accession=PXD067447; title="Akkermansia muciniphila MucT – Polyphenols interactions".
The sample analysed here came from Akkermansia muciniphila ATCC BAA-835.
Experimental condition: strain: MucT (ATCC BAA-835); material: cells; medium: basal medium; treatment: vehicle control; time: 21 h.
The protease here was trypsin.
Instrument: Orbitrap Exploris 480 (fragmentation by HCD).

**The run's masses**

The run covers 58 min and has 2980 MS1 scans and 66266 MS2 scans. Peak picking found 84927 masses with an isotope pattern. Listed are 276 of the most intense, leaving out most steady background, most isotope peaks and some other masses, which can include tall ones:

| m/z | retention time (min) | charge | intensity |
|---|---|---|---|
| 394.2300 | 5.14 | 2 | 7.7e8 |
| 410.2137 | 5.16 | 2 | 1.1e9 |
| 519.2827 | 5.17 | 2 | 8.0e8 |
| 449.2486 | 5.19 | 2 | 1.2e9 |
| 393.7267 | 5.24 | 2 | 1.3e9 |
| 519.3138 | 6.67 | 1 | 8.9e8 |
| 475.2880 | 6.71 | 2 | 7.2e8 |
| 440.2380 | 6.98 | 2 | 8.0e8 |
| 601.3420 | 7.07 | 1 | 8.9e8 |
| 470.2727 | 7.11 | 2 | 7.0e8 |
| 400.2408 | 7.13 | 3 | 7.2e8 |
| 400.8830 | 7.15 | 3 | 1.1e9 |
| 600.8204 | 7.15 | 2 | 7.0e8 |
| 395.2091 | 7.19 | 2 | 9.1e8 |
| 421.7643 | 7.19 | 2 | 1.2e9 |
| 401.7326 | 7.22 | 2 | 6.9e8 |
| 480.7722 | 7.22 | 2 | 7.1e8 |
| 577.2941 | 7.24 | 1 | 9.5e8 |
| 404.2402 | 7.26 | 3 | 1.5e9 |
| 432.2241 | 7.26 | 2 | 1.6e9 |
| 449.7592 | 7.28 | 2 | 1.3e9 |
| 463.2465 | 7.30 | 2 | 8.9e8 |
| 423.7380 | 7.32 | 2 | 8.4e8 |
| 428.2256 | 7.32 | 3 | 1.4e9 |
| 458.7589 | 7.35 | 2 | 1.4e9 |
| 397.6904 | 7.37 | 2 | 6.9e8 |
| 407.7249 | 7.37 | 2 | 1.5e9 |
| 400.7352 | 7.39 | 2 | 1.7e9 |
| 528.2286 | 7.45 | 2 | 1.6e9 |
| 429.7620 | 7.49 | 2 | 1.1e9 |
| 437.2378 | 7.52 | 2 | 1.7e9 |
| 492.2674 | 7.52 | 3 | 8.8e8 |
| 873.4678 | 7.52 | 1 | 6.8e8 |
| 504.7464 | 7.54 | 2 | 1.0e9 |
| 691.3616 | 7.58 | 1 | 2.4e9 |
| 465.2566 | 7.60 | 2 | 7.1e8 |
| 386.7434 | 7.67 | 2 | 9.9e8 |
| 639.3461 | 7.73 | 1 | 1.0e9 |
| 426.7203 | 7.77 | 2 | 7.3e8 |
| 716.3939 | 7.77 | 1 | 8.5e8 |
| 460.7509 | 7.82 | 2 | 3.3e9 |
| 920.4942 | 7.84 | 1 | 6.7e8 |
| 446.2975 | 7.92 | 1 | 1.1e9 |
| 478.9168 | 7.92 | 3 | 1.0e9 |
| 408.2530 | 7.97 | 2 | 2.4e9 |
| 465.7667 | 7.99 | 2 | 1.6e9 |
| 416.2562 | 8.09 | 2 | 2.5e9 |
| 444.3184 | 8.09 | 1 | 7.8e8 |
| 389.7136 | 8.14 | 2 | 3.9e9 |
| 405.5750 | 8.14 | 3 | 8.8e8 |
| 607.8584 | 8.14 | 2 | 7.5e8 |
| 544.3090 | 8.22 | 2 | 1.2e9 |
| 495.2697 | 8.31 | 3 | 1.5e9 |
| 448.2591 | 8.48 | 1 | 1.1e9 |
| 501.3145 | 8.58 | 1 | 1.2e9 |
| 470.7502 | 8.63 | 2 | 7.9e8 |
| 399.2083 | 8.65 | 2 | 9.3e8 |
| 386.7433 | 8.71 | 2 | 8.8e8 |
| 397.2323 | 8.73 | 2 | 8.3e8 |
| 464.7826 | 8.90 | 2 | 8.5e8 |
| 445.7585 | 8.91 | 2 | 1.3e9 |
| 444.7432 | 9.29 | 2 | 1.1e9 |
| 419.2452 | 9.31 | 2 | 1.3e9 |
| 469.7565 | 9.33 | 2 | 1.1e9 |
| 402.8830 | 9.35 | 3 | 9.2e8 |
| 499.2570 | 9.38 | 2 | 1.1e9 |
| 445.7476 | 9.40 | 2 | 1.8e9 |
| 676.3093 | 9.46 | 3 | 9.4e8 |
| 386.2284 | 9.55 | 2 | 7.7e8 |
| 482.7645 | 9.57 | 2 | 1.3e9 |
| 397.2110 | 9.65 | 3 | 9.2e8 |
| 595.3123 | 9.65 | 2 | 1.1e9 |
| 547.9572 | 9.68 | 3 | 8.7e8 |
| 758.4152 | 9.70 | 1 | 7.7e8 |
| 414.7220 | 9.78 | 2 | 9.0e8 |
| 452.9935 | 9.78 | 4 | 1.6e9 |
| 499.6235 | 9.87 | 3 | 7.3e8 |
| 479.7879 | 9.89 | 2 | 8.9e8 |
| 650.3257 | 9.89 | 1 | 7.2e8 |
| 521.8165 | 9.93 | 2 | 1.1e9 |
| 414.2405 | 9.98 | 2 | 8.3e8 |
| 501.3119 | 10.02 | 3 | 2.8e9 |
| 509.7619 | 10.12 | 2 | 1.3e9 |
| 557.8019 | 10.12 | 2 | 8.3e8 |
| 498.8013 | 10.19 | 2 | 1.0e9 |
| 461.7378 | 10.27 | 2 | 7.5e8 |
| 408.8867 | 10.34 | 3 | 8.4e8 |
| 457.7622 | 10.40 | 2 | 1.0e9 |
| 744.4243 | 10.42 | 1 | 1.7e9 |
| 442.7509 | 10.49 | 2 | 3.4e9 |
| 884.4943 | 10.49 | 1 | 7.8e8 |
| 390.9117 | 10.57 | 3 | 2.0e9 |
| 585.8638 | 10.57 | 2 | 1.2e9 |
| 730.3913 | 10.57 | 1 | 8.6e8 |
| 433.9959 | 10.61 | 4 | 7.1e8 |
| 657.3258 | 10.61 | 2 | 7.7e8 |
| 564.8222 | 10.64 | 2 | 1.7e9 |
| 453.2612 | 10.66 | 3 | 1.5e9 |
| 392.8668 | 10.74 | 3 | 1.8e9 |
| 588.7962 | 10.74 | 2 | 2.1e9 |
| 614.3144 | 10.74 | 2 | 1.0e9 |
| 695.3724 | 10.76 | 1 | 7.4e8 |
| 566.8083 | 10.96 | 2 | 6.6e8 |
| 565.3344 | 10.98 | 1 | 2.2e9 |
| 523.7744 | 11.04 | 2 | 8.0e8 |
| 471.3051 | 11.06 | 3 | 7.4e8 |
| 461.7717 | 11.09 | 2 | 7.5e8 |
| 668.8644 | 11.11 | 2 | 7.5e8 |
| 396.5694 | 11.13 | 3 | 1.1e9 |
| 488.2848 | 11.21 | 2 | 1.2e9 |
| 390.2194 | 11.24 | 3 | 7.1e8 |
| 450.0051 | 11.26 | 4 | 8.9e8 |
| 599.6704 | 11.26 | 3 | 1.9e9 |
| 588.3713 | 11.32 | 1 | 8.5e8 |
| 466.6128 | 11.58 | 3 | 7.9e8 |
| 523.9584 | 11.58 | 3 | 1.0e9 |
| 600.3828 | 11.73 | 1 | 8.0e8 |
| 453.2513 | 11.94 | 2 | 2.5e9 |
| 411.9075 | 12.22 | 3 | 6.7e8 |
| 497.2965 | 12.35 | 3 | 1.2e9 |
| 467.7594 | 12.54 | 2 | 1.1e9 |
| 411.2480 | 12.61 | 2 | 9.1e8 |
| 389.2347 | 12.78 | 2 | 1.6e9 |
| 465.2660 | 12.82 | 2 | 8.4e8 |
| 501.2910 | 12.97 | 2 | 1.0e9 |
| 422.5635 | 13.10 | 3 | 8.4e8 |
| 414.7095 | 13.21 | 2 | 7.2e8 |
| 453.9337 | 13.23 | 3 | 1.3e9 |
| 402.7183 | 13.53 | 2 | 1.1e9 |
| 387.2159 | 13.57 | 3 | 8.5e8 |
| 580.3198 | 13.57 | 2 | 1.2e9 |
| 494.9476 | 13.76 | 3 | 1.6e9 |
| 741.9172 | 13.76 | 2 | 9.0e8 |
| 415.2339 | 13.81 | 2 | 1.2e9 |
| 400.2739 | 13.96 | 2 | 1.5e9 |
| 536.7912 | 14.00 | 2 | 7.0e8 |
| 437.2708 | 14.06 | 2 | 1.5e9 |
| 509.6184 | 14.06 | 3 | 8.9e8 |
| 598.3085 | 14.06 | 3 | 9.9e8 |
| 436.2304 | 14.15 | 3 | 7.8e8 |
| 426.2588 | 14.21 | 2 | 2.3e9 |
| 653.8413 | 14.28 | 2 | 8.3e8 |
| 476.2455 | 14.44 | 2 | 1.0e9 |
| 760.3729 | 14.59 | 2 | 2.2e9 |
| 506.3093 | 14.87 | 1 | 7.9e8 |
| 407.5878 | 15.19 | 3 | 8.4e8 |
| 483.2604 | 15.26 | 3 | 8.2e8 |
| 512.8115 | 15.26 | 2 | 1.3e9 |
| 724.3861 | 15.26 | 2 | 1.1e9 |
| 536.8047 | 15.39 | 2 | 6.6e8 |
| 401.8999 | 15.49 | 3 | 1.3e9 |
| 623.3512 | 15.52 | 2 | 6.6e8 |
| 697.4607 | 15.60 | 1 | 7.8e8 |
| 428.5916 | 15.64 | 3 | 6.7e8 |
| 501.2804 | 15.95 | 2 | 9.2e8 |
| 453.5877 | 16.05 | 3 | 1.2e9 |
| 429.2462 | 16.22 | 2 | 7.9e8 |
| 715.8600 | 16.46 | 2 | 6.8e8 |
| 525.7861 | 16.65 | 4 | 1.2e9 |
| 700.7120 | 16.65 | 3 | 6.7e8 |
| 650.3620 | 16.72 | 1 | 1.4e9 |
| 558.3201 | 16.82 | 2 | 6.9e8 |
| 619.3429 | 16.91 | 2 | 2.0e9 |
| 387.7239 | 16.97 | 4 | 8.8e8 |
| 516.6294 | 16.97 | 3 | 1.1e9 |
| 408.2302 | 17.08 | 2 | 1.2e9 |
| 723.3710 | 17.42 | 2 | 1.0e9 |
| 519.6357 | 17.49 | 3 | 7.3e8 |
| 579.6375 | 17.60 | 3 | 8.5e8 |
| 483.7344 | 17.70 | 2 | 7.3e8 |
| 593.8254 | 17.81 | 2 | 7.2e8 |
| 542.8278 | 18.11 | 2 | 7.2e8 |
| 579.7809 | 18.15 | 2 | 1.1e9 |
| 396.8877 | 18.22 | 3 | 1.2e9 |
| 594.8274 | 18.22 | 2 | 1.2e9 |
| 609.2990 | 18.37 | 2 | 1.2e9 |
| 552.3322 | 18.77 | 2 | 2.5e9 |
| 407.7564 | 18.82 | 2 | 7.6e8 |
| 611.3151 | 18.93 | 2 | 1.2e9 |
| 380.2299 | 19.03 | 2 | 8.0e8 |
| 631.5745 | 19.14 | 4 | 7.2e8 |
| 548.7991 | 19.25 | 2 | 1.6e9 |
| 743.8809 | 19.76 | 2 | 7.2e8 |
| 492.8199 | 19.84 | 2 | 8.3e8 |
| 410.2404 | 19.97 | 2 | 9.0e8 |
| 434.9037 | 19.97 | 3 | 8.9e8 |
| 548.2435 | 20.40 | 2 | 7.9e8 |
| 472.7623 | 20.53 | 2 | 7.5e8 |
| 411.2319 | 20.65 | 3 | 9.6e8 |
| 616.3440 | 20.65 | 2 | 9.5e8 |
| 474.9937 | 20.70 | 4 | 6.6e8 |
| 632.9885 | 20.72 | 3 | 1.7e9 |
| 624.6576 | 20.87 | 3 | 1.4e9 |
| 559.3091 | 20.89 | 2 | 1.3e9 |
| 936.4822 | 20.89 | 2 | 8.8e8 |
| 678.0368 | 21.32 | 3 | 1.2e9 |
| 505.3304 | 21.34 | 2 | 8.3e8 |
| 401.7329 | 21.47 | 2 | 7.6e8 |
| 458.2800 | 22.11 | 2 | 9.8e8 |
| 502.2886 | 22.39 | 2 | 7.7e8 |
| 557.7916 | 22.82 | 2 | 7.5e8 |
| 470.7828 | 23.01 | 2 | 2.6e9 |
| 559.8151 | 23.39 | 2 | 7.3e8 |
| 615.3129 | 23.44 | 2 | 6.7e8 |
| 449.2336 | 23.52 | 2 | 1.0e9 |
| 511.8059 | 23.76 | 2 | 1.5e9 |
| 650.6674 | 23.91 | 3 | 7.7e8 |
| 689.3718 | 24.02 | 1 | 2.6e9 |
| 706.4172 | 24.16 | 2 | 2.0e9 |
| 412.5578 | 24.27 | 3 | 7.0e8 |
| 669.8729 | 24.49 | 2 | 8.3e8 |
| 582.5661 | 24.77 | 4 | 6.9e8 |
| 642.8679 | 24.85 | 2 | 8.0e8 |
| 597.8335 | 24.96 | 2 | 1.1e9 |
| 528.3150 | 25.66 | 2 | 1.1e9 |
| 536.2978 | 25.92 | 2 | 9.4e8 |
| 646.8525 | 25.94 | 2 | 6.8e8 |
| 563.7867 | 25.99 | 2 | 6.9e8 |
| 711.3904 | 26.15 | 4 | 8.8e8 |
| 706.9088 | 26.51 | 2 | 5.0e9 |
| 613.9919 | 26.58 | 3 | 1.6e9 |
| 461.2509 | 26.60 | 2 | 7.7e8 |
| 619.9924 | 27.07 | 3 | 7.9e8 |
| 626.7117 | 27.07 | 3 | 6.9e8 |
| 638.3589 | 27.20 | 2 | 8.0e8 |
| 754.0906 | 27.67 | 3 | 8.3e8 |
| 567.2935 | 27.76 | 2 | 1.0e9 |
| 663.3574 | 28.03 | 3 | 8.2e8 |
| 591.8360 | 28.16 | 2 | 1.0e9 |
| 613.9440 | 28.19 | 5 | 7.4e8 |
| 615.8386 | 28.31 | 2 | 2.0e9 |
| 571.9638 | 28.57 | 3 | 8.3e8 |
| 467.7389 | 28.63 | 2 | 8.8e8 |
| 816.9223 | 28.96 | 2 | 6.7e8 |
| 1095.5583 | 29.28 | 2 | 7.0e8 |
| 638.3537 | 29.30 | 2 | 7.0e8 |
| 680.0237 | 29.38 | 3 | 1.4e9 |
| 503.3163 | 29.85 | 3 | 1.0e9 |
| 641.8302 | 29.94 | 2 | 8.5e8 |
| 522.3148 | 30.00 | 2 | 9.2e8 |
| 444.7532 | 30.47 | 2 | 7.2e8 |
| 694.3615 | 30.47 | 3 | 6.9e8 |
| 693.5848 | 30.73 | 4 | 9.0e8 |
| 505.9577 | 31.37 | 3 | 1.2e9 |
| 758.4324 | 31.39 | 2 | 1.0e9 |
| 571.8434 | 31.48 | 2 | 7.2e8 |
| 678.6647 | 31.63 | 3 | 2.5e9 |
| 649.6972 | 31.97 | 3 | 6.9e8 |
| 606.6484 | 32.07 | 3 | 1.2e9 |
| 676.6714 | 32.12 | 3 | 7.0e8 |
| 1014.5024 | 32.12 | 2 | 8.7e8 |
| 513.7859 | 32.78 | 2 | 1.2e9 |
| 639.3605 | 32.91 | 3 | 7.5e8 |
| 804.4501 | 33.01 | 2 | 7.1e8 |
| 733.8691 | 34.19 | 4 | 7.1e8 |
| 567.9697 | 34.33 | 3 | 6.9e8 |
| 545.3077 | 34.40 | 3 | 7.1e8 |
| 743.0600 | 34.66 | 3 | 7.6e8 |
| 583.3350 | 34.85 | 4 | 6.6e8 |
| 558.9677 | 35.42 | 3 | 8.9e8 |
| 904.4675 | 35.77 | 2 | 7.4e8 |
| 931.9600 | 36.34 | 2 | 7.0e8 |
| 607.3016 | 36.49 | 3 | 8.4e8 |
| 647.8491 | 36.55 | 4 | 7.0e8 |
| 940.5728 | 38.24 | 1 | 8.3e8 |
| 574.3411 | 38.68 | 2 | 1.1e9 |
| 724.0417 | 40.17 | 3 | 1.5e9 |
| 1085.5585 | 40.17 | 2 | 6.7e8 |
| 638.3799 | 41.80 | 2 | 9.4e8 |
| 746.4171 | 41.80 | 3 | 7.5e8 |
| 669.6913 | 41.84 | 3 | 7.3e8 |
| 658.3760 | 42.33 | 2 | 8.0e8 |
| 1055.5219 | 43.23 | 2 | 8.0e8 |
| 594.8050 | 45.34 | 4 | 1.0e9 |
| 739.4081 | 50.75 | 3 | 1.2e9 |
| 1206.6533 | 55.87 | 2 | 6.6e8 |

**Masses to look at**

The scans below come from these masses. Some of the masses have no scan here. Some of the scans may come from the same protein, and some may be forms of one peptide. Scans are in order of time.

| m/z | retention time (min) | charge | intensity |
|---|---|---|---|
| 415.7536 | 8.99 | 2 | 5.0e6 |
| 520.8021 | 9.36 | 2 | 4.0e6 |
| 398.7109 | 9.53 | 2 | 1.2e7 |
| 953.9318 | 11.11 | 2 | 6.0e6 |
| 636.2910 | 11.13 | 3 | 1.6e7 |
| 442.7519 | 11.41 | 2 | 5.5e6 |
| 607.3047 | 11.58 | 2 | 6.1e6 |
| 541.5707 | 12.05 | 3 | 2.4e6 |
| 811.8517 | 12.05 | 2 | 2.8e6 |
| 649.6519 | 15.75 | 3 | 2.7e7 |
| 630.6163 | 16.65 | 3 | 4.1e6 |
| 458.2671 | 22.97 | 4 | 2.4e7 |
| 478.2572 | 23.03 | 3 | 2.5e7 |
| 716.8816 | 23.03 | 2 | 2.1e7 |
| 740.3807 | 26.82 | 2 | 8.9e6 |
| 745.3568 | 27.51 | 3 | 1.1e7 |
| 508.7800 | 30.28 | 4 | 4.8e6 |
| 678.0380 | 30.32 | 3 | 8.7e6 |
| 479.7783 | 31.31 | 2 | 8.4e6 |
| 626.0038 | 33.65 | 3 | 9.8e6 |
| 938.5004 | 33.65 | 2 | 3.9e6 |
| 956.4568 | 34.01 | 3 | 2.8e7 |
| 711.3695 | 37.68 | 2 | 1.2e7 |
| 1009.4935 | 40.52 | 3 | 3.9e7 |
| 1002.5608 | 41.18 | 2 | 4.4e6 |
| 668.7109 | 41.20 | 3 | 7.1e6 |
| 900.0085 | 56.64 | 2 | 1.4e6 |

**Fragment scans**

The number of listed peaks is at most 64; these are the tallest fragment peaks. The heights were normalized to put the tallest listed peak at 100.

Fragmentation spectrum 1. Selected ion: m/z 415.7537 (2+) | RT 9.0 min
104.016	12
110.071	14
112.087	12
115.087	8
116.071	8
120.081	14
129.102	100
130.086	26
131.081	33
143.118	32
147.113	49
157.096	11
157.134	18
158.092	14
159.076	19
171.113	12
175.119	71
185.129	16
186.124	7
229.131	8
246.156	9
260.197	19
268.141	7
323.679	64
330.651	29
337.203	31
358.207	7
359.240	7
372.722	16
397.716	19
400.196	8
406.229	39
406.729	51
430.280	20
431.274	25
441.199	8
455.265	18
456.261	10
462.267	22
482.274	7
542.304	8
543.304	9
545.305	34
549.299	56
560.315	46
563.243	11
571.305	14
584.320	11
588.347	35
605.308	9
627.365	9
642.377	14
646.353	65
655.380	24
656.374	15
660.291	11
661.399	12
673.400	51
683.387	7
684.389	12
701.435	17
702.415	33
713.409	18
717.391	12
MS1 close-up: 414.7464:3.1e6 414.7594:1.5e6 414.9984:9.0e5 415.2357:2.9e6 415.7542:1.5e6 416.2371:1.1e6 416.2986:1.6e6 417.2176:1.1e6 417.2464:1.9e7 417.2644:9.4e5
Ion assignments: 147.113 y1 +K | 260.197 y2 +I | 702.415 y6 | 571.305 b5 | 684.389 b6 +I | 129.102 y1-H2O | 130.086 y1-NH3 | 441.199 b4-NH3
ID: KAEEIIK
Certainty: 0.65

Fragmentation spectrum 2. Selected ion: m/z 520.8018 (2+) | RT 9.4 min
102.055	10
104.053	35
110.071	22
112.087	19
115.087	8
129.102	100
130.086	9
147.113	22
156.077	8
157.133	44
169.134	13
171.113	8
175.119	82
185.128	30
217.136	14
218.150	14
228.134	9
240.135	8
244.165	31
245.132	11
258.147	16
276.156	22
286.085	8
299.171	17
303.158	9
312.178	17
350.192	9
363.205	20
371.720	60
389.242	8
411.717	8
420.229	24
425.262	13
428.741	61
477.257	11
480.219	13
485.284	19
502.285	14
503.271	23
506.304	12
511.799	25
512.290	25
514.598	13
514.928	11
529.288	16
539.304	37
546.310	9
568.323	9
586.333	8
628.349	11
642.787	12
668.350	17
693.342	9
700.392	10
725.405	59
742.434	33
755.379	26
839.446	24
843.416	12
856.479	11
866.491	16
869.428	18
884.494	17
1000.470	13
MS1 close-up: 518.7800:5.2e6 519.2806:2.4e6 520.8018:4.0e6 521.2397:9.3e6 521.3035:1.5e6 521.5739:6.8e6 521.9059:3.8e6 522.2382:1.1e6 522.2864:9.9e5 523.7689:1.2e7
Ion assignments: 175.119 y1 +R | 546.310 y4 +SQR | 742.434 y6 +PV | 371.720 y6^2+ | 856.479 y7 +N | 428.741 y7^2+ | 485.284 y8^2+ +L | 185.128 b2 +AL | 299.171 b3 +N | 866.491 b8 | 529.288 y4-NH3 | 628.349 y5-NH3 | 725.405 y6-NH3 | 363.205 y6-NH3^2+ | 839.446 y7-NH3 | 420.229 y7-NH3^2+ | 157.133 a2 | 511.799 prec-H2O^2+ | 512.290 prec-NH3^2+ | 228.134 internal LN | 568.323 internal PVSQR | 112.087 imm R-NH3
ID: ALNPVSQRR
Certainty: 0.95

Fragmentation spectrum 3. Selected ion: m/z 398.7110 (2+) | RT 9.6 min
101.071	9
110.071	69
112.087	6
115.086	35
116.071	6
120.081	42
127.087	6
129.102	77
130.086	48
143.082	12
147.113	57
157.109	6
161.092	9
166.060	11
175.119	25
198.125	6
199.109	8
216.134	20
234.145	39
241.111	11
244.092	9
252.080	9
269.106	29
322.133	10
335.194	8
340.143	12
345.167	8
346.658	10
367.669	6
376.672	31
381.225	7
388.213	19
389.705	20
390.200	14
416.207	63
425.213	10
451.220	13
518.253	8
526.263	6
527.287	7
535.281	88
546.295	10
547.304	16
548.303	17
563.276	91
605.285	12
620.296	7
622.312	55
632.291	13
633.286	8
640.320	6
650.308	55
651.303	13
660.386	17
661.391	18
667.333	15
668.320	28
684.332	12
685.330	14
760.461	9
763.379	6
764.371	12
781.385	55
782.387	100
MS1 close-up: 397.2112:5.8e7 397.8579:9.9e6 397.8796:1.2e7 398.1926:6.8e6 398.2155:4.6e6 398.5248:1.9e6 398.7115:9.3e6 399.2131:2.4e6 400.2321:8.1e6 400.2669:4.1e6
Ion assignments: 147.113 y1 +K | 234.145 y2 +S | 345.167 b3 +RMG | 416.207 b4 +A | 563.276 b5 +F | 650.308 b6 +S | 129.102 y1-H2O | 130.086 y1-NH3 | 216.134 y2-H2O | 632.291 b6-H2O | 633.286 b6-NH3 | 388.213 a4 | 535.281 a5 | 622.312 a6 | 389.705 prec-H2O^2+ | 390.200 prec-NH3^2+ | 112.087 imm R-NH3 | 120.081 imm F
ID: RMGAFSK
Certainty: 0.99
Apparently also in the isolation window: AAMHPGTTSYR (3+, m/z 397.86): 143.082 b2 | 175.119 y1 | 425.213 y3 | 526.263 y4 | 684.332 y6 | 781.385 y7

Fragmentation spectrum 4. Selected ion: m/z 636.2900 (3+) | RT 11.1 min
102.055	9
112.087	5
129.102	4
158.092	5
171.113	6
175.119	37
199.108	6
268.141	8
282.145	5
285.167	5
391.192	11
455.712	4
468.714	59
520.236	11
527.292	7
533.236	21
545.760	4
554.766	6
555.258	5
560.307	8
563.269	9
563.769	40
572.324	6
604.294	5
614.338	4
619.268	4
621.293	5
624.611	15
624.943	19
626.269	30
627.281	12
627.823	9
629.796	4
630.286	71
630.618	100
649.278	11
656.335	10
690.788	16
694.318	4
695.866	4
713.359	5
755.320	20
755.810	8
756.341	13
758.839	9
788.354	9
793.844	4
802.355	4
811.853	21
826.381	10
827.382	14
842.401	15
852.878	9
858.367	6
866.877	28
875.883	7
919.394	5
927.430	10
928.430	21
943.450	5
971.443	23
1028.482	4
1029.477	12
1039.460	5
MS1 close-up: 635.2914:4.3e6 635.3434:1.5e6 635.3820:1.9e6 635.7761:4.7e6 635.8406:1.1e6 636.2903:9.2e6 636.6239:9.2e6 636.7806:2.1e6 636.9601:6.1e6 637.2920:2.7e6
Ion assignments: 175.119 y1 +R | 391.192 y3 +SE | 520.236 y4 +E | 649.278 y5 +E | 468.714 y7^2+ +MR | 533.236 y8^2+ +E | 626.269 y10^2+ +GE | 690.788 y11^2+ +E | 811.853 y13^2+ +IE | 285.167 b2 +QR | 527.292 b4 +IE | 656.335 b5 +E | 713.359 b6 +G | 842.401 b7 +E | 971.443 b8 +E | 629.796 b10^2+ +MR | 694.318 b11^2+ +E | 758.839 b12^2+ +E | 802.355 b13^2+ +S | 866.877 b14^2+ +E | 158.092 y1-NH3 | 788.354 y6-NH3 | 919.394 y7-NH3 | 268.141 b2-NH3 | 793.844 b13-NH3^2+ | 858.367 b14-NH3^2+ | 943.450 a8 | 630.286 prec-H2O^3+ | 630.618 prec-NH3^3+ | 102.055 imm E | 112.087 imm R-NH3
ID: QRIEEGEEMREESER
Certainty: 0.99

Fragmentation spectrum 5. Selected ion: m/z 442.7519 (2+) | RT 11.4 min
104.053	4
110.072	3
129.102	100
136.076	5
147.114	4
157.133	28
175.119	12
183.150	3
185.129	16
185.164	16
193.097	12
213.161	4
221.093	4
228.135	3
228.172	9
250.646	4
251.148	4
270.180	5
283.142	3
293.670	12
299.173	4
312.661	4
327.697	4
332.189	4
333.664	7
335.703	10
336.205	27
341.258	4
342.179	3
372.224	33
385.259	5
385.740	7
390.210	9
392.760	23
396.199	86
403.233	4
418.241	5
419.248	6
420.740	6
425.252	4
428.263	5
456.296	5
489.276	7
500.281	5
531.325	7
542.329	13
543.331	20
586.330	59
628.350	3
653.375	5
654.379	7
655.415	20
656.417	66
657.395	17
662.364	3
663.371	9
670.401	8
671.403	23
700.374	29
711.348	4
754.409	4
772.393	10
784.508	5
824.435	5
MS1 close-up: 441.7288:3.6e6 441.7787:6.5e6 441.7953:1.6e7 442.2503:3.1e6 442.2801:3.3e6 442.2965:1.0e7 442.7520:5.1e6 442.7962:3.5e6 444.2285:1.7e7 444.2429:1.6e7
Compared with scan 2, this peptide measures about 156.10 Da lighter. The peaks in common include scan 2's b2, b3 and y1. Moved by the same mass, divided by the ion's charge: scan 2's y4 to 390.210 (y3 here), y6 to 586.330 (y5 here), y6^2+ to 293.670 (y5^2+ here), y7 to 700.374 (y6 here).
Ion assignments: 175.119 y1 +R | 390.210 y3 +SQ | 489.276 y4 +V | 586.330 y5 +P | 293.670 y5^2+ | 700.374 y6 +N | 185.129 b2 +AL | 299.173 b3 +N | 342.179 y6-NH3^2+ | 157.133 a2
ID: ALNPVSQR
Certainty: 0.95
Apparently also in the isolation window: VKLVAPGAK (2+, m/z 441.79): 147.114 y1 | 228.172 b2 | 341.258 b3 | 372.224 y4 | 542.329 y6 | 655.415 y7

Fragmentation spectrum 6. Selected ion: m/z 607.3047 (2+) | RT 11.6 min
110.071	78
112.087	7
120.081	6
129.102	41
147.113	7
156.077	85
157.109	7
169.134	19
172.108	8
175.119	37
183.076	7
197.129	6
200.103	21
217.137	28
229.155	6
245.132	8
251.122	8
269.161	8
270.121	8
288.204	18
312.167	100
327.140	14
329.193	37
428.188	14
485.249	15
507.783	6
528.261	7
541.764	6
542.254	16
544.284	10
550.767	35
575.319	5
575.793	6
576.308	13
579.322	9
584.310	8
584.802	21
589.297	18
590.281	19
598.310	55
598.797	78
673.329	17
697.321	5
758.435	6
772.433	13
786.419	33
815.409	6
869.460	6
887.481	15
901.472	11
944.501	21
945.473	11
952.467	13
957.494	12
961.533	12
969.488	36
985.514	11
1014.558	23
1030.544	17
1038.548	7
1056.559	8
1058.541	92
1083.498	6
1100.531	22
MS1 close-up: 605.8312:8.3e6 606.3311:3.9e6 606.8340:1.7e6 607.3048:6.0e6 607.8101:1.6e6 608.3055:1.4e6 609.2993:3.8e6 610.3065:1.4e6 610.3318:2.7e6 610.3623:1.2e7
Ion assignments: 156.077 y1 +H | 270.121 y2 +N | 327.140 y3 +G | 428.188 y4 +T | 969.488 y9 | 485.249 y9^2+ | 1100.531 y10 +M | 550.767 y10^2+ | 245.132 b2 +IM | 786.419 b7 | 887.481 b8 +T | 944.501 b9 +G | 1058.541 b10 +N | 952.467 y9-NH3 | 1083.498 y10-NH3 | 541.764 y10-H2O^2+ | 542.254 y10-NH3^2+ | 528.261 b5-NH3 | 869.460 b8-H2O | 217.137 a2 | 758.435 a7 | 1030.544 a10 | 598.310 prec-H2O^2+ | 598.797 prec-NH3^2+ | 110.071 imm H | 112.087 imm R-NH3
ID: IMGSRQLTGNH
Certainty: 0.90

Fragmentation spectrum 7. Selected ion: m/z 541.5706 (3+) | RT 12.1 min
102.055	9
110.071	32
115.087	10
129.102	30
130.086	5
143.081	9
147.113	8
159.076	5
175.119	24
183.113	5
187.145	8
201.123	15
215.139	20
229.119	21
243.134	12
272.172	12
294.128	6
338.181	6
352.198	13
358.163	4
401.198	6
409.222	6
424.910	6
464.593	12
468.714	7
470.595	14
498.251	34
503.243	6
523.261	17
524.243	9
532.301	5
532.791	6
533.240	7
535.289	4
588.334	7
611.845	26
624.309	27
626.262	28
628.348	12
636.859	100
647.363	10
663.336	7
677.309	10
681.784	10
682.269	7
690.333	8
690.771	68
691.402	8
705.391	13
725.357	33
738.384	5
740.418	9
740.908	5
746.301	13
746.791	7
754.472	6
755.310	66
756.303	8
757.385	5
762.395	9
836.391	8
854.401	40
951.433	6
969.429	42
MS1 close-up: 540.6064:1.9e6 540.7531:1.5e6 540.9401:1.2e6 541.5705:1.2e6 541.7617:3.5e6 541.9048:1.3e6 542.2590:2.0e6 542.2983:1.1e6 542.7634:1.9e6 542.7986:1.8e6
Relative to scan 4, this peptide measures about 284.16 Da lighter. The peaks in common include scan 4's y1, y7^2+, y8^2+ and y10^2+. Moved by the same mass: that scan's b4 to 243.134 (b2 here).
Ion assignments: 175.119 y1 +R | 468.714 y7^2+ | 533.240 y8^2+ +E | 626.262 y10^2+ +GE | 755.310 y12^2+ +EE | 243.134 b2 +IE | 681.784 y11-H2O^2+ | 682.269 y11-NH3^2+ | 746.301 y12-H2O^2+ | 746.791 y12-NH3^2+ | 215.139 a2 | 102.055 imm E
ID: IEEGEEMREESER
Certainty: 0.99
Apparently also in the isolation window: LDETTNAYR (2+, m/z 541.76): 229.119 b2 | 338.181 y2 | 358.163 b3 | 409.222 y3 | 523.261 y4 | 624.309 y5 | 725.357 y6 | 854.401 y7 | 969.429 y8

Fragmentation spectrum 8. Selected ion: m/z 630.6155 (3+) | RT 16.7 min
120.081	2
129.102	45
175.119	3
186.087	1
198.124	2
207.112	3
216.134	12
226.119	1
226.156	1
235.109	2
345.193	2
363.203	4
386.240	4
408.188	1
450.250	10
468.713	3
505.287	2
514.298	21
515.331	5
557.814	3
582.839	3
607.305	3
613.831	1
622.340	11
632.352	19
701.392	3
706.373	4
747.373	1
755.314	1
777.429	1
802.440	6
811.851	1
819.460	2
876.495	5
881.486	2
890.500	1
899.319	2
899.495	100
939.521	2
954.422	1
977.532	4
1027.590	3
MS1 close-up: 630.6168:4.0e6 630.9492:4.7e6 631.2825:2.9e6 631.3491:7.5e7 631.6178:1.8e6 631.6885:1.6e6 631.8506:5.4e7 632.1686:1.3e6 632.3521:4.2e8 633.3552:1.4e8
Against scan 4, the neutral mass is about 17.02 Da lighter. The peaks in common include that scan's y1, y7^2+ and y13^2+. Moved by the same mass: that scan's b8 to 954.422.
Ion assignments: 175.119 y1 +R | 468.713 y7^2+ | 755.314 y12^2+ | 811.851 y13^2+ +I | 954.422 b8
ID: (pyro)-QRIEEGEEMREESER
Certainty: 0.90
Apparently also in the isolation window: FSKPTADLVQR (2+, m/z 631.35): 235.109 b2 | 363.203 b3 | 515.331 y4 | 701.392 y6 | 747.373 b7 | 802.440 y7 | 899.495 y8 | 1027.590 y9

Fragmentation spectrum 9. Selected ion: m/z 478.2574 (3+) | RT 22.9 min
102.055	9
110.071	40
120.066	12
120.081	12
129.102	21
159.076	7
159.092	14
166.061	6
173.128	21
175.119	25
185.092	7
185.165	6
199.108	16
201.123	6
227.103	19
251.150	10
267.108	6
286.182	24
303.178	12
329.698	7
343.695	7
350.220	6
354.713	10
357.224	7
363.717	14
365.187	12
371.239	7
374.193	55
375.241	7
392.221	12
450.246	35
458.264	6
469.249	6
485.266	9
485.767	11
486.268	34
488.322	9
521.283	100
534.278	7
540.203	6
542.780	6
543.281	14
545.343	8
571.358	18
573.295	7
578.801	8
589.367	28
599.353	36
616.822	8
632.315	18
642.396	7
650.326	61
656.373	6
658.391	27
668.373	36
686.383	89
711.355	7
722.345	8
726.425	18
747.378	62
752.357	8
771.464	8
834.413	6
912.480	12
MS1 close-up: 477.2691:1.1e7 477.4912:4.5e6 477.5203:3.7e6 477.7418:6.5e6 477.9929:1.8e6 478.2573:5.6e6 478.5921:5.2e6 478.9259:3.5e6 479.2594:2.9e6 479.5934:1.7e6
Ion assignments: 175.119 y1 +R | 303.178 y2 +Q | 450.246 y3 +F | 521.283 y4 +A | 650.326 y5 +E | 747.378 y6 +P | 374.193 y6^2+ | 834.413 y7 +S | 616.822 y10^2+ +REI | 201.123 b2 +SI | 357.224 b3 +R | 486.268 b4 +E | 599.353 b5 +I | 686.383 b6 +S | 343.695 b6^2+ | 392.221 b7^2+ +P | 912.480 b8 +E | 632.315 y5-H2O | 365.187 y6-H2O^2+ | 668.373 b6-H2O | 173.128 a2 | 571.358 a5 | 658.391 a6 | 185.092 internal SP | 199.108 internal PE-CO | 227.103 internal PE | 102.055 imm E | 120.081 imm F
ID: SIREISPEAFQR
Certainty: 0.99
Apparently also in the isolation window: VIHEGTDADGWHTLTVR (4+, m/z 477.49): 350.220 b3 | 488.322 y4 | 589.367 y5 | 726.425 y6 | 752.357 b7

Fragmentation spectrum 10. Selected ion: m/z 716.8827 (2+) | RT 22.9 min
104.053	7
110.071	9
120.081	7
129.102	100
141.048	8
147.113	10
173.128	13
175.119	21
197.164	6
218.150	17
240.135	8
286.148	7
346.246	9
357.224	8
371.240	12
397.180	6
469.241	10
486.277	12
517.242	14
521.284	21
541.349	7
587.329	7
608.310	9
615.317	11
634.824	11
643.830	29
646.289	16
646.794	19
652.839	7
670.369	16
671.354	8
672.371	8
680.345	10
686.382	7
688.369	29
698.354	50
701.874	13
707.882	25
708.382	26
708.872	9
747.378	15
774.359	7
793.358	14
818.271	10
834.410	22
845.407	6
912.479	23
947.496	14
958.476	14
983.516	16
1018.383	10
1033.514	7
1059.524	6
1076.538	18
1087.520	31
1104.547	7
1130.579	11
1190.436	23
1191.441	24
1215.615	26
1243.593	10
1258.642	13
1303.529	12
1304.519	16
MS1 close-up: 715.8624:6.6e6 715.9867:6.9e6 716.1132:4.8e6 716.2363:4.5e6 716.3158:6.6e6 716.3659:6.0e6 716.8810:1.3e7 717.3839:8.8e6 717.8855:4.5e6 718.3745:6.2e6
The same neutral mass as scan 9, at another charge and at about the same time. Shared peaks include that scan's b3, b6, b8, y1, y4, y6 and y7.
Ion assignments: 175.119 y1 +R | 521.284 y4 +AFQ | 747.378 y6 +PE | 834.410 y7 +S | 947.496 y8 +I | 1076.538 y9 +E | 357.224 b3 +SIR | 686.382 b6 +EIS | 912.479 b8 +PE | 983.516 b9 +A | 1130.579 b10 +F | 1258.642 b11 +Q | 286.148 y2-NH3 | 1215.615 y10-NH3 | 608.310 y10-NH3^2+ | 469.241 b4-NH3 | 173.128 a2 | 707.882 prec-H2O^2+ | 120.081 imm F | 708.382 prec-H2O^2+ M+1
ID: SIREISPEAFQR
Certainty: 0.99
Apparently also in the isolation window: HAGQDLNGIGGENTDEGLPVR (3+, m/z 717.01): 371.240 y3 | 541.349 y5 | 793.358 b8 | 1243.593 y12

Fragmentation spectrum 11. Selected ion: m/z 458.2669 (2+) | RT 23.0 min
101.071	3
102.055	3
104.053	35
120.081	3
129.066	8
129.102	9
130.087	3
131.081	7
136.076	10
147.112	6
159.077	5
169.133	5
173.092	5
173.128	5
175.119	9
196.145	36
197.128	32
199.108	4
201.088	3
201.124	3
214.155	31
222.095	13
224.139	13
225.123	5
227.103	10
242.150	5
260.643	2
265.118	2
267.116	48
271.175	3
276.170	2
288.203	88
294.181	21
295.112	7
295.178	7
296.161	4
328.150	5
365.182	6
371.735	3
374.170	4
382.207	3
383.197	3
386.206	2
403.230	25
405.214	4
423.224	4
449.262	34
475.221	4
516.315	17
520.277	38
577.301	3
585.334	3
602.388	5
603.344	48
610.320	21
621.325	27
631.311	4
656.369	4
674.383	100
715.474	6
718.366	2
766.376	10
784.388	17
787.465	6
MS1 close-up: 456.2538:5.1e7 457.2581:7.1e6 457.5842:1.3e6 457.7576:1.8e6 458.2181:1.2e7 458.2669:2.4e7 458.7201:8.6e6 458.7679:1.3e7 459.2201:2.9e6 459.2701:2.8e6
Ion assignments: 175.119 y1 +R | 288.203 y2 +L | 403.230 y3 +D | 516.315 y4 +I | 603.344 y5 +S | 674.383 y6 +A | 787.465 y7 +I | 242.150 b2 +QI | 271.175 y2-NH3 | 386.206 y3-NH3 | 585.334 y5-H2O | 656.369 y6-H2O | 224.139 b2-H2O | 225.123 b2-NH3 | 295.178 b3-H2O | 296.161 b3-NH3 | 382.207 b4-H2O | 383.197 b4-NH3 | 610.320 b6-H2O | 101.071 a1 | 214.155 a2 | 449.262 prec-H2O^2+ | 131.081 internal AS-CO | 159.077 internal AS | 173.128 internal SI-CO | 201.124 internal SI
ID: QIASIDLR
Certainty: 0.99
Apparently also in the isolation window: MYTPEFK (2+, m/z 458.22): 147.112 y1 | 294.181 y2 | 295.112 b2 | 423.224 y3 | 520.277 y4 | 621.325 y5 | 784.388 y6

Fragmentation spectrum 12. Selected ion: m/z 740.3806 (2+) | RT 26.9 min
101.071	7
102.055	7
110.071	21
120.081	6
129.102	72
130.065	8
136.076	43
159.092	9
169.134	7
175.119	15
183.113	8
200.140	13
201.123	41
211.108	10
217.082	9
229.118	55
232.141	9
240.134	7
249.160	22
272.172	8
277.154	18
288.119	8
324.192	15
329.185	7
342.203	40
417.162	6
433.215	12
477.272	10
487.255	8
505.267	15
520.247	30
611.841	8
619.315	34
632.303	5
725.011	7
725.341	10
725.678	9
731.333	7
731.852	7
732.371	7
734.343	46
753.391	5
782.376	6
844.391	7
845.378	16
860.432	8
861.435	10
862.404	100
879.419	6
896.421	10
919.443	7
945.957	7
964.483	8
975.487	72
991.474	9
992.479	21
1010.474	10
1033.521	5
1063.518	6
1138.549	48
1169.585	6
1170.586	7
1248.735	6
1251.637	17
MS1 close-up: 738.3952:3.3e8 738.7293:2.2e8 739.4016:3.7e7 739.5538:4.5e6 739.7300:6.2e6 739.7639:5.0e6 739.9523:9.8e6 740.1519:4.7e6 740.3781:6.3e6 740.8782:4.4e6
Ion assignments: 175.119 y1 +R | 433.215 y4 +GNS | 520.247 y5 +S | 619.315 y6 +V | 734.343 y7 +D | 862.404 y8 +Q | 975.487 y9 +I | 1138.549 y10 +Y | 1251.637 y11 +L | 229.118 b2 +EV | 342.203 b3 +L | 505.267 b4 +Y | 861.435 b7 +IQD | 844.391 y8-H2O | 845.378 y8-NH3 | 211.108 b2-H2O | 324.192 b3-H2O | 487.255 b4-H2O | 102.055 a1 | 201.123 a2 | 477.272 a4 | 249.160 internal LY-CO | 277.154 internal LY | 101.071 imm Q | 136.076 imm Y
ID: EVLYIQDVSGNSR
Certainty: 0.99

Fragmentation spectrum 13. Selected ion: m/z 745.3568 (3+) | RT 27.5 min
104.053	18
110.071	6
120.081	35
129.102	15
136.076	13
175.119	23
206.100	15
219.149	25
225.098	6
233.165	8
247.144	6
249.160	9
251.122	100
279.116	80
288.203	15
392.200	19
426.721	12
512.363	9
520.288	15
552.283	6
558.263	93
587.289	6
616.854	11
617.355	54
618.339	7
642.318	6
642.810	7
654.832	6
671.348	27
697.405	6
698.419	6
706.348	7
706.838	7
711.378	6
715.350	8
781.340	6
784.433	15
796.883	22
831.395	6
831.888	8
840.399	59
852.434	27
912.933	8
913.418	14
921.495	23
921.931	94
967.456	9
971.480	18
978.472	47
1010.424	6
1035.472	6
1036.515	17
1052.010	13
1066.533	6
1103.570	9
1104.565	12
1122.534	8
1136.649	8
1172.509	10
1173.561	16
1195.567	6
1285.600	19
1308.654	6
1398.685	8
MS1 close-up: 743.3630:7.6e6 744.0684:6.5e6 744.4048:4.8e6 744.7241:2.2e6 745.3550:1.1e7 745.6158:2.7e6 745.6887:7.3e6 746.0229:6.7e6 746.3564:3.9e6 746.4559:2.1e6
Ion assignments: 175.119 y1 +R | 558.263 y5 | 671.348 y6 +L | 784.433 y7 +L | 921.495 y8 +H | 1036.515 y9 +D | 587.289 y10^2+ +H | 715.350 y12^2+ +QQ | 796.883 y13^2+ +Y | 840.399 y14^2+ +S | 921.931 y15^2+ +Y | 978.472 y16^2+ +I | 1052.010 y17^2+ +F | 279.116 b2 +MF | 392.200 b3 +I | 642.318 y11-H2O^2+ | 642.810 y11-NH3^2+ | 706.348 y12-H2O^2+ | 706.838 y12-NH3^2+ | 831.395 y14-H2O^2+ | 831.888 y14-NH3^2+ | 912.933 y15-H2O^2+ | 913.418 y15-NH3^2+ | 251.122 a2 | 104.053 imm M | 110.071 imm H | 120.081 imm F | 136.076 imm Y
ID: MFIYSYQQHDHLLPGNDR
Certainty: 0.99
Apparently also in the isolation window: FVPKGGPDGGDGGDGGSVILEVDPHTNDLR (4+, m/z 745.11): 247.144 b2 | 288.203 y2 | 852.434 y7 | 967.456 y8 | 1066.533 y9 | 1195.567 y10 | 1308.654 y11

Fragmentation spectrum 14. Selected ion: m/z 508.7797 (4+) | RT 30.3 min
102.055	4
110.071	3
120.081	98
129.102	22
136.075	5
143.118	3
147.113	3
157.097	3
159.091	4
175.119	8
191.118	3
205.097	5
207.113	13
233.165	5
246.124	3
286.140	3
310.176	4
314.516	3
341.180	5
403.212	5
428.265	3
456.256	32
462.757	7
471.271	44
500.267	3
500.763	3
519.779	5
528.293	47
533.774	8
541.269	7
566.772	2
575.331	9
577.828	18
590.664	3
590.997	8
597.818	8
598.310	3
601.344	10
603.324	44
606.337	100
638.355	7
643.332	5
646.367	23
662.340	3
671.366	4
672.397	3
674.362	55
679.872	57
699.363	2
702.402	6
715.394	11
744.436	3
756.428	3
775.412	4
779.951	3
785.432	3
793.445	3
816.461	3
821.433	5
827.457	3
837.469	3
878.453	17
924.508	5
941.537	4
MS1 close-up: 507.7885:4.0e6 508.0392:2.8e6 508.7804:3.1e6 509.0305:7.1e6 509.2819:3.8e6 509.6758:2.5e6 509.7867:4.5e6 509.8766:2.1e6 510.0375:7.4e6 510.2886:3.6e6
Ion assignments: 175.119 y1 +R | 403.212 y3 +PM | 941.537 y8 | 471.271 y8^2+ | 314.516 y8^3+ | 528.293 y9^2+ +N | 577.828 y10^2+ +V | 606.337 y11^2+ +G | 679.872 y12^2+ +F | 715.394 y13^2+ +A | 456.256 b4 | 603.324 b5 +F | 674.362 b6 +A | 821.433 b7 +F | 878.453 b8 +G | 643.332 y5-NH3 | 827.457 y7-NH3 | 924.508 y8-NH3 | 462.757 y8-NH3^2+ | 519.779 y9-NH3^2+ | 597.818 y11-NH3^2+ | 428.265 a4 | 575.331 a5 | 646.367 a6 | 129.102 internal GV-CO | 157.097 internal GV | 205.097 internal FG | 102.055 imm E | 120.081 imm F
ID: RLGEFAFGVNPAITRPMR
Certainty: 0.99

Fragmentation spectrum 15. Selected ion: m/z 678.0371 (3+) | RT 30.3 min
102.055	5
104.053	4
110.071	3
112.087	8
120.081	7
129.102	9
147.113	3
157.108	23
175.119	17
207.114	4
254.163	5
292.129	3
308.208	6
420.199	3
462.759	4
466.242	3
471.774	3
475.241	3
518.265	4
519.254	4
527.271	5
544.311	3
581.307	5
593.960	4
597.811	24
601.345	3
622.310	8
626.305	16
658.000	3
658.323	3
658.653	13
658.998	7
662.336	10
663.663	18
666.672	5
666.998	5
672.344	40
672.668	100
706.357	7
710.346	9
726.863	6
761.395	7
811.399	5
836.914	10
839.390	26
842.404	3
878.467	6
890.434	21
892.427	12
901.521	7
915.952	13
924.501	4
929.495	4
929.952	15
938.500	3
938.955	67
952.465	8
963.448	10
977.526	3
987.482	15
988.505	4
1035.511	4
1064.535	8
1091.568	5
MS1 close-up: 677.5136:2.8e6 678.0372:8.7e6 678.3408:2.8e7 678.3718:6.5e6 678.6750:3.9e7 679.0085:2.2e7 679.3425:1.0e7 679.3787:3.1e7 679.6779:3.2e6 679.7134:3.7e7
Ion assignments: 175.119 y1 +R | 938.500 y17^2+ | 878.467 b8 | 977.526 b9 +V | 1091.568 b10 +N | 929.495 b17^2+ | 157.108 y1-H2O | 924.501 y8-NH3 | 462.759 y8-NH3^2+ | 102.055 imm E | 104.053 imm M | 112.087 imm R-NH3 | 120.081 imm F
ID: RLGEFAFGVNPAITRPMR
Certainty: 0.90
Apparently also in the isolation window: RPPTEEELTAMRFNWR (3+, m/z 678.34): 254.163 b2 | 475.241 y3 | 581.307 b5 | 622.310 y4 | 710.346 b6 | 839.390 b7

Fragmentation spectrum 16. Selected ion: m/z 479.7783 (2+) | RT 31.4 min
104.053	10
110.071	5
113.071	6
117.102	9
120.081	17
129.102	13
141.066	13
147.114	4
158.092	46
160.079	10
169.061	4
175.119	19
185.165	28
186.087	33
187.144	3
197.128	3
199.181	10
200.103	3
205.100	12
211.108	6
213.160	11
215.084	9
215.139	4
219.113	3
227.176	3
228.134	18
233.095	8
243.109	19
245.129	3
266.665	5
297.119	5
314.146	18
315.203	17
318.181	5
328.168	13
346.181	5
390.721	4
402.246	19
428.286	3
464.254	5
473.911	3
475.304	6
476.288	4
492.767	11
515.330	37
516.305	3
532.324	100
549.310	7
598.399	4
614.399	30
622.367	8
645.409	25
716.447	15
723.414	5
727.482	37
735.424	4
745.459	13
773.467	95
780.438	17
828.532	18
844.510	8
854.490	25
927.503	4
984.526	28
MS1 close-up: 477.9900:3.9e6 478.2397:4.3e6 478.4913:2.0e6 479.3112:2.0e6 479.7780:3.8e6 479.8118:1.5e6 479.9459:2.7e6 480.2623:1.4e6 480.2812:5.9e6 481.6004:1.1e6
Ion assignments: 175.119 y1 +R | 532.324 y4 +PFL | 266.665 y4^2+ | 645.409 y5 +I | 716.447 y6 +A | 773.467 y7 +G | 844.510 y8 +A | 186.087 b2 +NA | 243.109 b3 +G | 314.146 b4 +A | 169.061 b2-NH3 | 297.119 b4-NH3 | 158.092 a2 | 200.103 internal AGA | 245.129 internal PF | 120.081 imm F
ID: NAGAIPFLR
Certainty: 0.99
Apparently also in the isolation window: MTLVLGGIR (2+, m/z 480.29): 233.095 b2 | 346.181 b3 | 402.246 y4 | 515.330 y5 | 614.399 y6 | 727.482 y7 | 828.532 y8

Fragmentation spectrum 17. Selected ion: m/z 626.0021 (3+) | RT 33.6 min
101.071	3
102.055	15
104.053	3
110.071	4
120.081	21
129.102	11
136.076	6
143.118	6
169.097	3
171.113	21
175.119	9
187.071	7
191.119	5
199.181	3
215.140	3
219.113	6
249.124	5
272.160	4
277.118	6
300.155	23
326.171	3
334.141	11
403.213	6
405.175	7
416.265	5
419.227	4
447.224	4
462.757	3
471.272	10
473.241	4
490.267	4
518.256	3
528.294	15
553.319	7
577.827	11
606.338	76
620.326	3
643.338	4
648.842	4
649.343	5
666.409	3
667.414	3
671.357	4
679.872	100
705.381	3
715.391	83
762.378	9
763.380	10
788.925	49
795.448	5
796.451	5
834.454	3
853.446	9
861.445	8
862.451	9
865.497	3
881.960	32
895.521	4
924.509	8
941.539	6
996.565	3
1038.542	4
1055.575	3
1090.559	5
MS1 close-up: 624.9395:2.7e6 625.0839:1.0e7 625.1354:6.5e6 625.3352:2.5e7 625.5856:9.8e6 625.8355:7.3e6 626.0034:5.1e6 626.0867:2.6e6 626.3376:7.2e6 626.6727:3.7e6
Against scan 14, this peptide measures about 156.11 Da lighter. Recurring here: that scan's y3, y8, y8^2+, y9^2+, y10^2+, y11^2+, y12^2+ and y13^2+. Moved by the same mass: scan 14's b4 to 300.155 (b3 here), b5 to 447.224 (b4 here), b6 to 518.256 (b5 here).
Ion assignments: 175.119 y1 +R | 403.213 y3 +PM | 941.539 y8 | 471.272 y8^2+ | 1055.575 y9 +N | 528.294 y9^2+ | 577.827 y10^2+ +V | 606.338 y11^2+ +G | 679.872 y12^2+ +F | 715.391 y13^2+ +A | 788.925 y14^2+ +F | 853.446 y15^2+ +E | 881.960 y16^2+ +G | 171.113 b2 +LG | 300.155 b3 +E | 447.224 b4 +F | 518.256 b5 +A | 643.338 y5-NH3 | 924.509 y8-NH3 | 462.757 y8-NH3^2+ | 671.357 y12-NH3^2+ | 143.118 a2 | 272.160 a3 | 419.227 a4 | 490.267 a5 | 620.326 prec-NH3^3+ | 169.097 internal PA | 187.071 internal GE | 191.119 internal FA-CO | 215.140 internal IT | 219.113 internal FA | 249.124 internal EF-CO | 277.118 internal EF | 334.141 internal GEF | 405.175 internal GEFA | 102.055 imm E | 104.053 imm M | 120.081 imm F
ID: LGEFAFGVNPAITRPMR
Certainty: 0.99

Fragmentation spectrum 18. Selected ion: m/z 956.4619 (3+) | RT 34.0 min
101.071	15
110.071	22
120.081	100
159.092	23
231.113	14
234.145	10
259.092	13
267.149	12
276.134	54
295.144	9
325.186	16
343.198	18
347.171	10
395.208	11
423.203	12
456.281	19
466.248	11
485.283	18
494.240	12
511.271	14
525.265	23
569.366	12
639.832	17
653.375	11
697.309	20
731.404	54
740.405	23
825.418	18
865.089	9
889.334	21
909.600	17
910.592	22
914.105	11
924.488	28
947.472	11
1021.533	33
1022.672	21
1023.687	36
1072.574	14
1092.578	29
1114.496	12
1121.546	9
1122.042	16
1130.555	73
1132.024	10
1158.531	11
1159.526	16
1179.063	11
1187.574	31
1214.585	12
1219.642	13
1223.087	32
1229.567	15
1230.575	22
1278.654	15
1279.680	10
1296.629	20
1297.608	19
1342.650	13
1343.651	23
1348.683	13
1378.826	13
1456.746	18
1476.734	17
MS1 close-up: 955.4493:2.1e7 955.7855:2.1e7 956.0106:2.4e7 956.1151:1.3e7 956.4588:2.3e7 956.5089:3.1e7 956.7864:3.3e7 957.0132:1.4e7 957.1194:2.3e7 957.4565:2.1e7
Ion assignments: -
ID: unknown

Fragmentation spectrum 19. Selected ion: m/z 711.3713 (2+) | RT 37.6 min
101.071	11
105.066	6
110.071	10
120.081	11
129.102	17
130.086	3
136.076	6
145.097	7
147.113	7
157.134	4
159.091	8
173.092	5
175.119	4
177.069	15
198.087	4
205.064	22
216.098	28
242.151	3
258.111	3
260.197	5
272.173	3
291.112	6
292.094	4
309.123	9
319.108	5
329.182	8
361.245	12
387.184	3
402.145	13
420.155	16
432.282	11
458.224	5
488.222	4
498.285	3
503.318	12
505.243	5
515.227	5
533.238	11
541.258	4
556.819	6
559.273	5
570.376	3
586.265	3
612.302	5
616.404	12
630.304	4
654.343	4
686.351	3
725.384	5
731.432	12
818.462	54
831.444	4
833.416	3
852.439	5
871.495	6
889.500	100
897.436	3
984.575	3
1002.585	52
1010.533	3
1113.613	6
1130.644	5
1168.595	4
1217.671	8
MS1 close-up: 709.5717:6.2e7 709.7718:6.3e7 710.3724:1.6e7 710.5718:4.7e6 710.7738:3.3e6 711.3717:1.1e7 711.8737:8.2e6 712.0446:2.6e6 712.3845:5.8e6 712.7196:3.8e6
Ion assignments: 147.113 y1 +K | 260.197 y2 +L | 361.245 y3 +T | 432.282 y4 +A | 503.318 y5 +A | 616.404 y6 +I | 731.432 y7 +D | 818.462 y8 +S | 889.500 y9 +A | 1002.585 y10 +L | 1130.644 y11 +Q | 1217.671 y12 +S | 205.064 b2 +TC | 292.094 b3 +S | 420.155 b4 +Q | 533.238 b5 +L | 129.102 y1-H2O | 130.086 y1-NH3 | 871.495 y9-H2O | 984.575 y10-H2O | 1113.613 y11-NH3 | 556.819 y11-H2O^2+ | 402.145 b4-H2O | 515.227 b5-H2O | 586.265 b6-H2O | 177.069 a2 | 505.243 a5 | 145.097 internal AT-CO | 173.092 internal AT | 198.087 internal SQ-H2O | 216.098 internal SQ | 242.151 internal QL | 319.108 internal CSQ | 329.182 internal SQL | 101.071 imm Q
ID: TCSQLASDIAATLK
Certainty: 0.99

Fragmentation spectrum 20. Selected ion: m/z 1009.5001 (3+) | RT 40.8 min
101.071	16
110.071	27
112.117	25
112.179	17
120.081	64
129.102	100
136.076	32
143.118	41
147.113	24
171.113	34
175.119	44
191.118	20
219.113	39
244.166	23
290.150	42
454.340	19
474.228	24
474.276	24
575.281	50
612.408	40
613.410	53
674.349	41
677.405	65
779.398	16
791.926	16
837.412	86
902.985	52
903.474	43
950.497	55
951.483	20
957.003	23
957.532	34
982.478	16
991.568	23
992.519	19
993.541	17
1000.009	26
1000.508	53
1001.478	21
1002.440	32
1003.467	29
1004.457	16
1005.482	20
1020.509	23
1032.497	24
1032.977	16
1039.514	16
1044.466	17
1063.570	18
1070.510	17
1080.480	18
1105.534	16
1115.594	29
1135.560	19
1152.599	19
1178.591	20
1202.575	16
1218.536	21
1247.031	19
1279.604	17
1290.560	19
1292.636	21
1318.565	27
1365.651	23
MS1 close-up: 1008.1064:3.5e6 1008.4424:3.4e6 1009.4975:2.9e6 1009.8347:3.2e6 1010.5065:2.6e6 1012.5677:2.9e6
Ion assignments: 175.119 y1 +R | 290.150 y2 +D | 474.228 y4 +PS | 575.281 y5 +T | 674.349 y6 +V | 837.412 y7 +Y | 950.497 y8 +I | 1063.570 y9 +I | 1178.591 y10 +D | 1292.636 y11 +N | 779.398 b7 | 1039.514 b9 +PY | 1202.575 b10 +Y | 1365.651 b11 +Y | 101.071 imm Q | 120.081 imm F | 136.076 imm Y
ID: SKDLFTSPYYYIQQNDIIYVTPSDR
Certainty: 0.99

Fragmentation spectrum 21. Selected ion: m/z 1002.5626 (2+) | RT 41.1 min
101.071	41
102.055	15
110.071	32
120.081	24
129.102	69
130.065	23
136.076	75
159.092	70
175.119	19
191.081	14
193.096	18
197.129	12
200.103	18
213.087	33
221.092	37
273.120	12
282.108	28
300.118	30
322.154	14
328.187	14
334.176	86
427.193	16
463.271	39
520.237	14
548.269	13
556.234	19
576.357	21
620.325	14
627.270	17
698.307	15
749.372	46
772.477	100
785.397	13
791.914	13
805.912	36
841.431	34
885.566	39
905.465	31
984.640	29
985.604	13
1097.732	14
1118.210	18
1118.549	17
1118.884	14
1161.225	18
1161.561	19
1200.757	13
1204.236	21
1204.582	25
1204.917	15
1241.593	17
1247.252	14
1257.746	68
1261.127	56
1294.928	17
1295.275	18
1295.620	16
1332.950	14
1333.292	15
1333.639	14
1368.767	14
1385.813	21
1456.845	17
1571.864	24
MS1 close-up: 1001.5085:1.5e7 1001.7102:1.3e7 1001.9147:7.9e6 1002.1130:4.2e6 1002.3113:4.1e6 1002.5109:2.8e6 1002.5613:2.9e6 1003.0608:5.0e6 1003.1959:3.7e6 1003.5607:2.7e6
Ion assignments: 463.271 y4 | 576.357 y5 +I | 772.477 y7 +PV | 885.566 y8 +L | 984.640 y9 +V | 1097.732 y10 +I | 1257.746 y12 +GC | 1385.813 y13 +Q | 1456.845 y14 +A | 1571.864 y15 +D | 221.092 b2 +GY | 334.176 b3 +L | 548.269 b5 +VD | 129.102 y1-H2O | 1368.767 y13-NH3 | 193.096 a2 | 328.187 internal LVD | 101.071 imm Q | 136.076 imm Y
ID: GYLVDAQGCIVLPVIGKMK
Certainty: 0.90

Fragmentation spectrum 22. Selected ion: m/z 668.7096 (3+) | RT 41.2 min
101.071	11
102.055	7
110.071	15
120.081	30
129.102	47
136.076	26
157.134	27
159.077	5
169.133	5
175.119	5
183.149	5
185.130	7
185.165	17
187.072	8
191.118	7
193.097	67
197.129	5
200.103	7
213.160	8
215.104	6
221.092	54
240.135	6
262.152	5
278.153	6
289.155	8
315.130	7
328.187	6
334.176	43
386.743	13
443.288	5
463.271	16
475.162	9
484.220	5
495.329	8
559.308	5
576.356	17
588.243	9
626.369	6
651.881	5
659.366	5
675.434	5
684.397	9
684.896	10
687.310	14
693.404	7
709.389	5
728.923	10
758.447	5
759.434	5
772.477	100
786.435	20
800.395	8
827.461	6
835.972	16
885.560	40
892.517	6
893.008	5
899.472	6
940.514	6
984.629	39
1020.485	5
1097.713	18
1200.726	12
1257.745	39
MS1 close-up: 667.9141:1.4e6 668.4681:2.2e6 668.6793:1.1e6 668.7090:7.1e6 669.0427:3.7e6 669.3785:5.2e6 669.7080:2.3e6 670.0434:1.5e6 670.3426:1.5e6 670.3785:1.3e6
The same neutral mass as scan 21, at another charge and at about the same time. Shared peaks include that scan's b3, y4, y5, y7, y8, y9, y10 and y12.
Ion assignments: 278.153 y2 +MK | 463.271 y4 +GK | 576.356 y5 +I | 772.477 y7 +PV | 386.743 y7^2+ | 885.560 y8 +L | 443.288 y8^2+ | 984.629 y9 +V | 1097.713 y10 +I | 1200.726 y11 +C | 1257.745 y12 +G | 693.404 y13^2+ +Q | 728.923 y14^2+ +A | 786.435 y15^2+ +D | 835.972 y16^2+ +V | 892.517 y17^2+ +L | 221.092 b2 +GY | 334.176 b3 +L | 1020.485 b10 | 129.102 y1-H2O | 684.896 y13-NH3^2+ | 827.461 y16-NH3^2+ | 193.097 a2 | 159.077 internal DA-CO | 169.133 internal PV-CO | 185.165 internal LV-CO | 187.072 internal DA | 197.129 internal PV | 200.103 internal AQ | 213.160 internal LV | 215.104 internal VD | 315.130 internal DAQ | 328.187 internal LVD | 495.329 internal PVIGK | 626.369 internal PVIGKM | 101.071 imm Q | 136.076 imm Y
ID: GYLVDAQGCIVLPVIGKMK
Certainty: 0.99

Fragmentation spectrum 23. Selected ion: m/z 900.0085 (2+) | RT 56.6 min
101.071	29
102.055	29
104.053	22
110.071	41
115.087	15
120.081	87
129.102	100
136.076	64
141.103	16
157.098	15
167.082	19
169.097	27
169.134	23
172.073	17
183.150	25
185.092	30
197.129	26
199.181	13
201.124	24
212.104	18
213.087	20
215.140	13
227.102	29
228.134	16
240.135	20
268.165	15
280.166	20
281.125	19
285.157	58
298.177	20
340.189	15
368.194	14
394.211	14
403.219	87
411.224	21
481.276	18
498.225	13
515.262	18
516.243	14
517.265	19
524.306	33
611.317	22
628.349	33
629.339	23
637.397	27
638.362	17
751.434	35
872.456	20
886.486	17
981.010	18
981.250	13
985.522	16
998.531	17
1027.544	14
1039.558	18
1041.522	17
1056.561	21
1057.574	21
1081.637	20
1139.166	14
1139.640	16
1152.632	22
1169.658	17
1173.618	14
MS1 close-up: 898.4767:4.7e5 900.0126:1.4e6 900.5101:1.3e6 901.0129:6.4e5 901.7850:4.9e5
Ion assignments: 403.219 y4 | 517.265 y5 +N | 172.073 b2 +NG | 285.157 b3 +L | 872.456 b8 | 985.522 b9 +L | 1056.561 b10 +A | 1169.658 b11 +I | 201.124 y2-H2O | 515.262 b5-H2O | 516.243 b5-NH3 | 628.349 b6-H2O | 629.339 b6-NH3 | 1039.558 b10-NH3 | 1152.632 b11-NH3 | 280.166 internal PSL-H2O | 298.177 internal PSL | 340.189 internal LPE | 411.224 internal PELA | 524.306 internal PELAI | 637.397 internal PELAIL | 102.055 imm E | 120.081 imm F | 1057.574 b10 M+1
ID: NGLFTLPELAILNPSLS
Certainty: 0.90

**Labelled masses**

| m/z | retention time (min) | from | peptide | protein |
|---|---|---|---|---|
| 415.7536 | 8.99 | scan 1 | KAEEIIK (uncertain) | atpF, if the peptide is right |
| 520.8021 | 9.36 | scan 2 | ALNPVSQRR | Aminopeptidase (B2URM0) |
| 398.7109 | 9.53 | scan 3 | RMGAFSK | threonine ammonia-lyase (B2UPE5) |
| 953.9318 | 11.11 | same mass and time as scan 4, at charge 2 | QRIEEGEEMREESER | atpF |
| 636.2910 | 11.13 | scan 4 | QRIEEGEEMREESER | atpF |
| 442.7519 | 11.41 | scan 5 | ALNPVSQR | Aminopeptidase (B2URM0) |
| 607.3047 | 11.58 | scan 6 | IMGSRQLTGNH | threonine ammonia-lyase (B2UPE5) |
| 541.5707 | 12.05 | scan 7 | IEEGEEMREESER | atpF |
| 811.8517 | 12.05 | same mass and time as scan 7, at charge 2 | IEEGEEMREESER | atpF |
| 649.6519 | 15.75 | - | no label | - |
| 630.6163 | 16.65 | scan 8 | (pyro)-QRIEEGEEMREESER | atpF |
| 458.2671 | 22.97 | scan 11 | QIASIDLR | Polysaccharide export protein (B2UPB5) |
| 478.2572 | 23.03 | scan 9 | SIREISPEAFQR | threonine ammonia-lyase (B2UPE5) |
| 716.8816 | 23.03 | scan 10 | SIREISPEAFQR | threonine ammonia-lyase (B2UPE5) |
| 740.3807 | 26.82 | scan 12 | EVLYIQDVSGNSR | Polysaccharide export protein (B2UPB5) |
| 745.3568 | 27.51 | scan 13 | MFIYSYQQHDHLLPGNDR | Uncharacterized protein (B2UQN7) |
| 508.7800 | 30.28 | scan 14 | RLGEFAFGVNPAITRPMR | Aminopeptidase (B2URM0) |
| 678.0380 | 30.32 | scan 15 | RLGEFAFGVNPAITRPMR | Aminopeptidase (B2URM0) |
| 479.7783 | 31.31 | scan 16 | NAGAIPFLR | Aminopeptidase (B2URM0) |
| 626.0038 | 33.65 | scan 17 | LGEFAFGVNPAITRPMR | Aminopeptidase (B2URM0) |
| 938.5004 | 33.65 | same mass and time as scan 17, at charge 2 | LGEFAFGVNPAITRPMR | Aminopeptidase (B2URM0) |
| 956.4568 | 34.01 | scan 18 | no label | - |
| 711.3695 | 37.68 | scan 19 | TCSQLASDIAATLK | Polysaccharide export protein (B2UPB5) |
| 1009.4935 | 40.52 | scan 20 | SKDLFTSPYYYIQQNDIIYVTPSDR | Polysaccharide export protein (B2UPB5) |
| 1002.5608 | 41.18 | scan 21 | GYLVDAQGCIVLPVIGKMK | Polysaccharide export protein (B2UPB5) |
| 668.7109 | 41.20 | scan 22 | GYLVDAQGCIVLPVIGKMK | Polysaccharide export protein (B2UPB5) |
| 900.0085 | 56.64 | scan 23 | NGLFTLPELAILNPSLS | Aminopeptidase (B2URM0) |

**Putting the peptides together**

- Scans 2, 5, 14, 15, 16, 17 and 23: 6 peptides of Aminopeptidase (Amuc_1280, B2URM0). These scans cover residues 47-55, 117-125, 278-295 and 353-369 of its 369 residues.
- Scans 3, 6, 9 and 10: 3 peptides of threonine ammonia-lyase (Amuc_0585, B2UPE5). These scans cover residues 505-511 and 516-538 of its 538 residues.
- Scans 4, 7 and 8: 2 peptides of ATP synthase subunit b (atpF, B2UNX8). These scans cover residues 55-69 of its 175 residues. Scan 1 may belong here too.
- Scans 11, 12, 19, 20, 21 and 22: 5 peptides of Polysaccharide export protein (Amuc_2077, B2UPB5). These scans cover residues 31-43, 93-111, 116-129 and 198-230 of its 260 residues.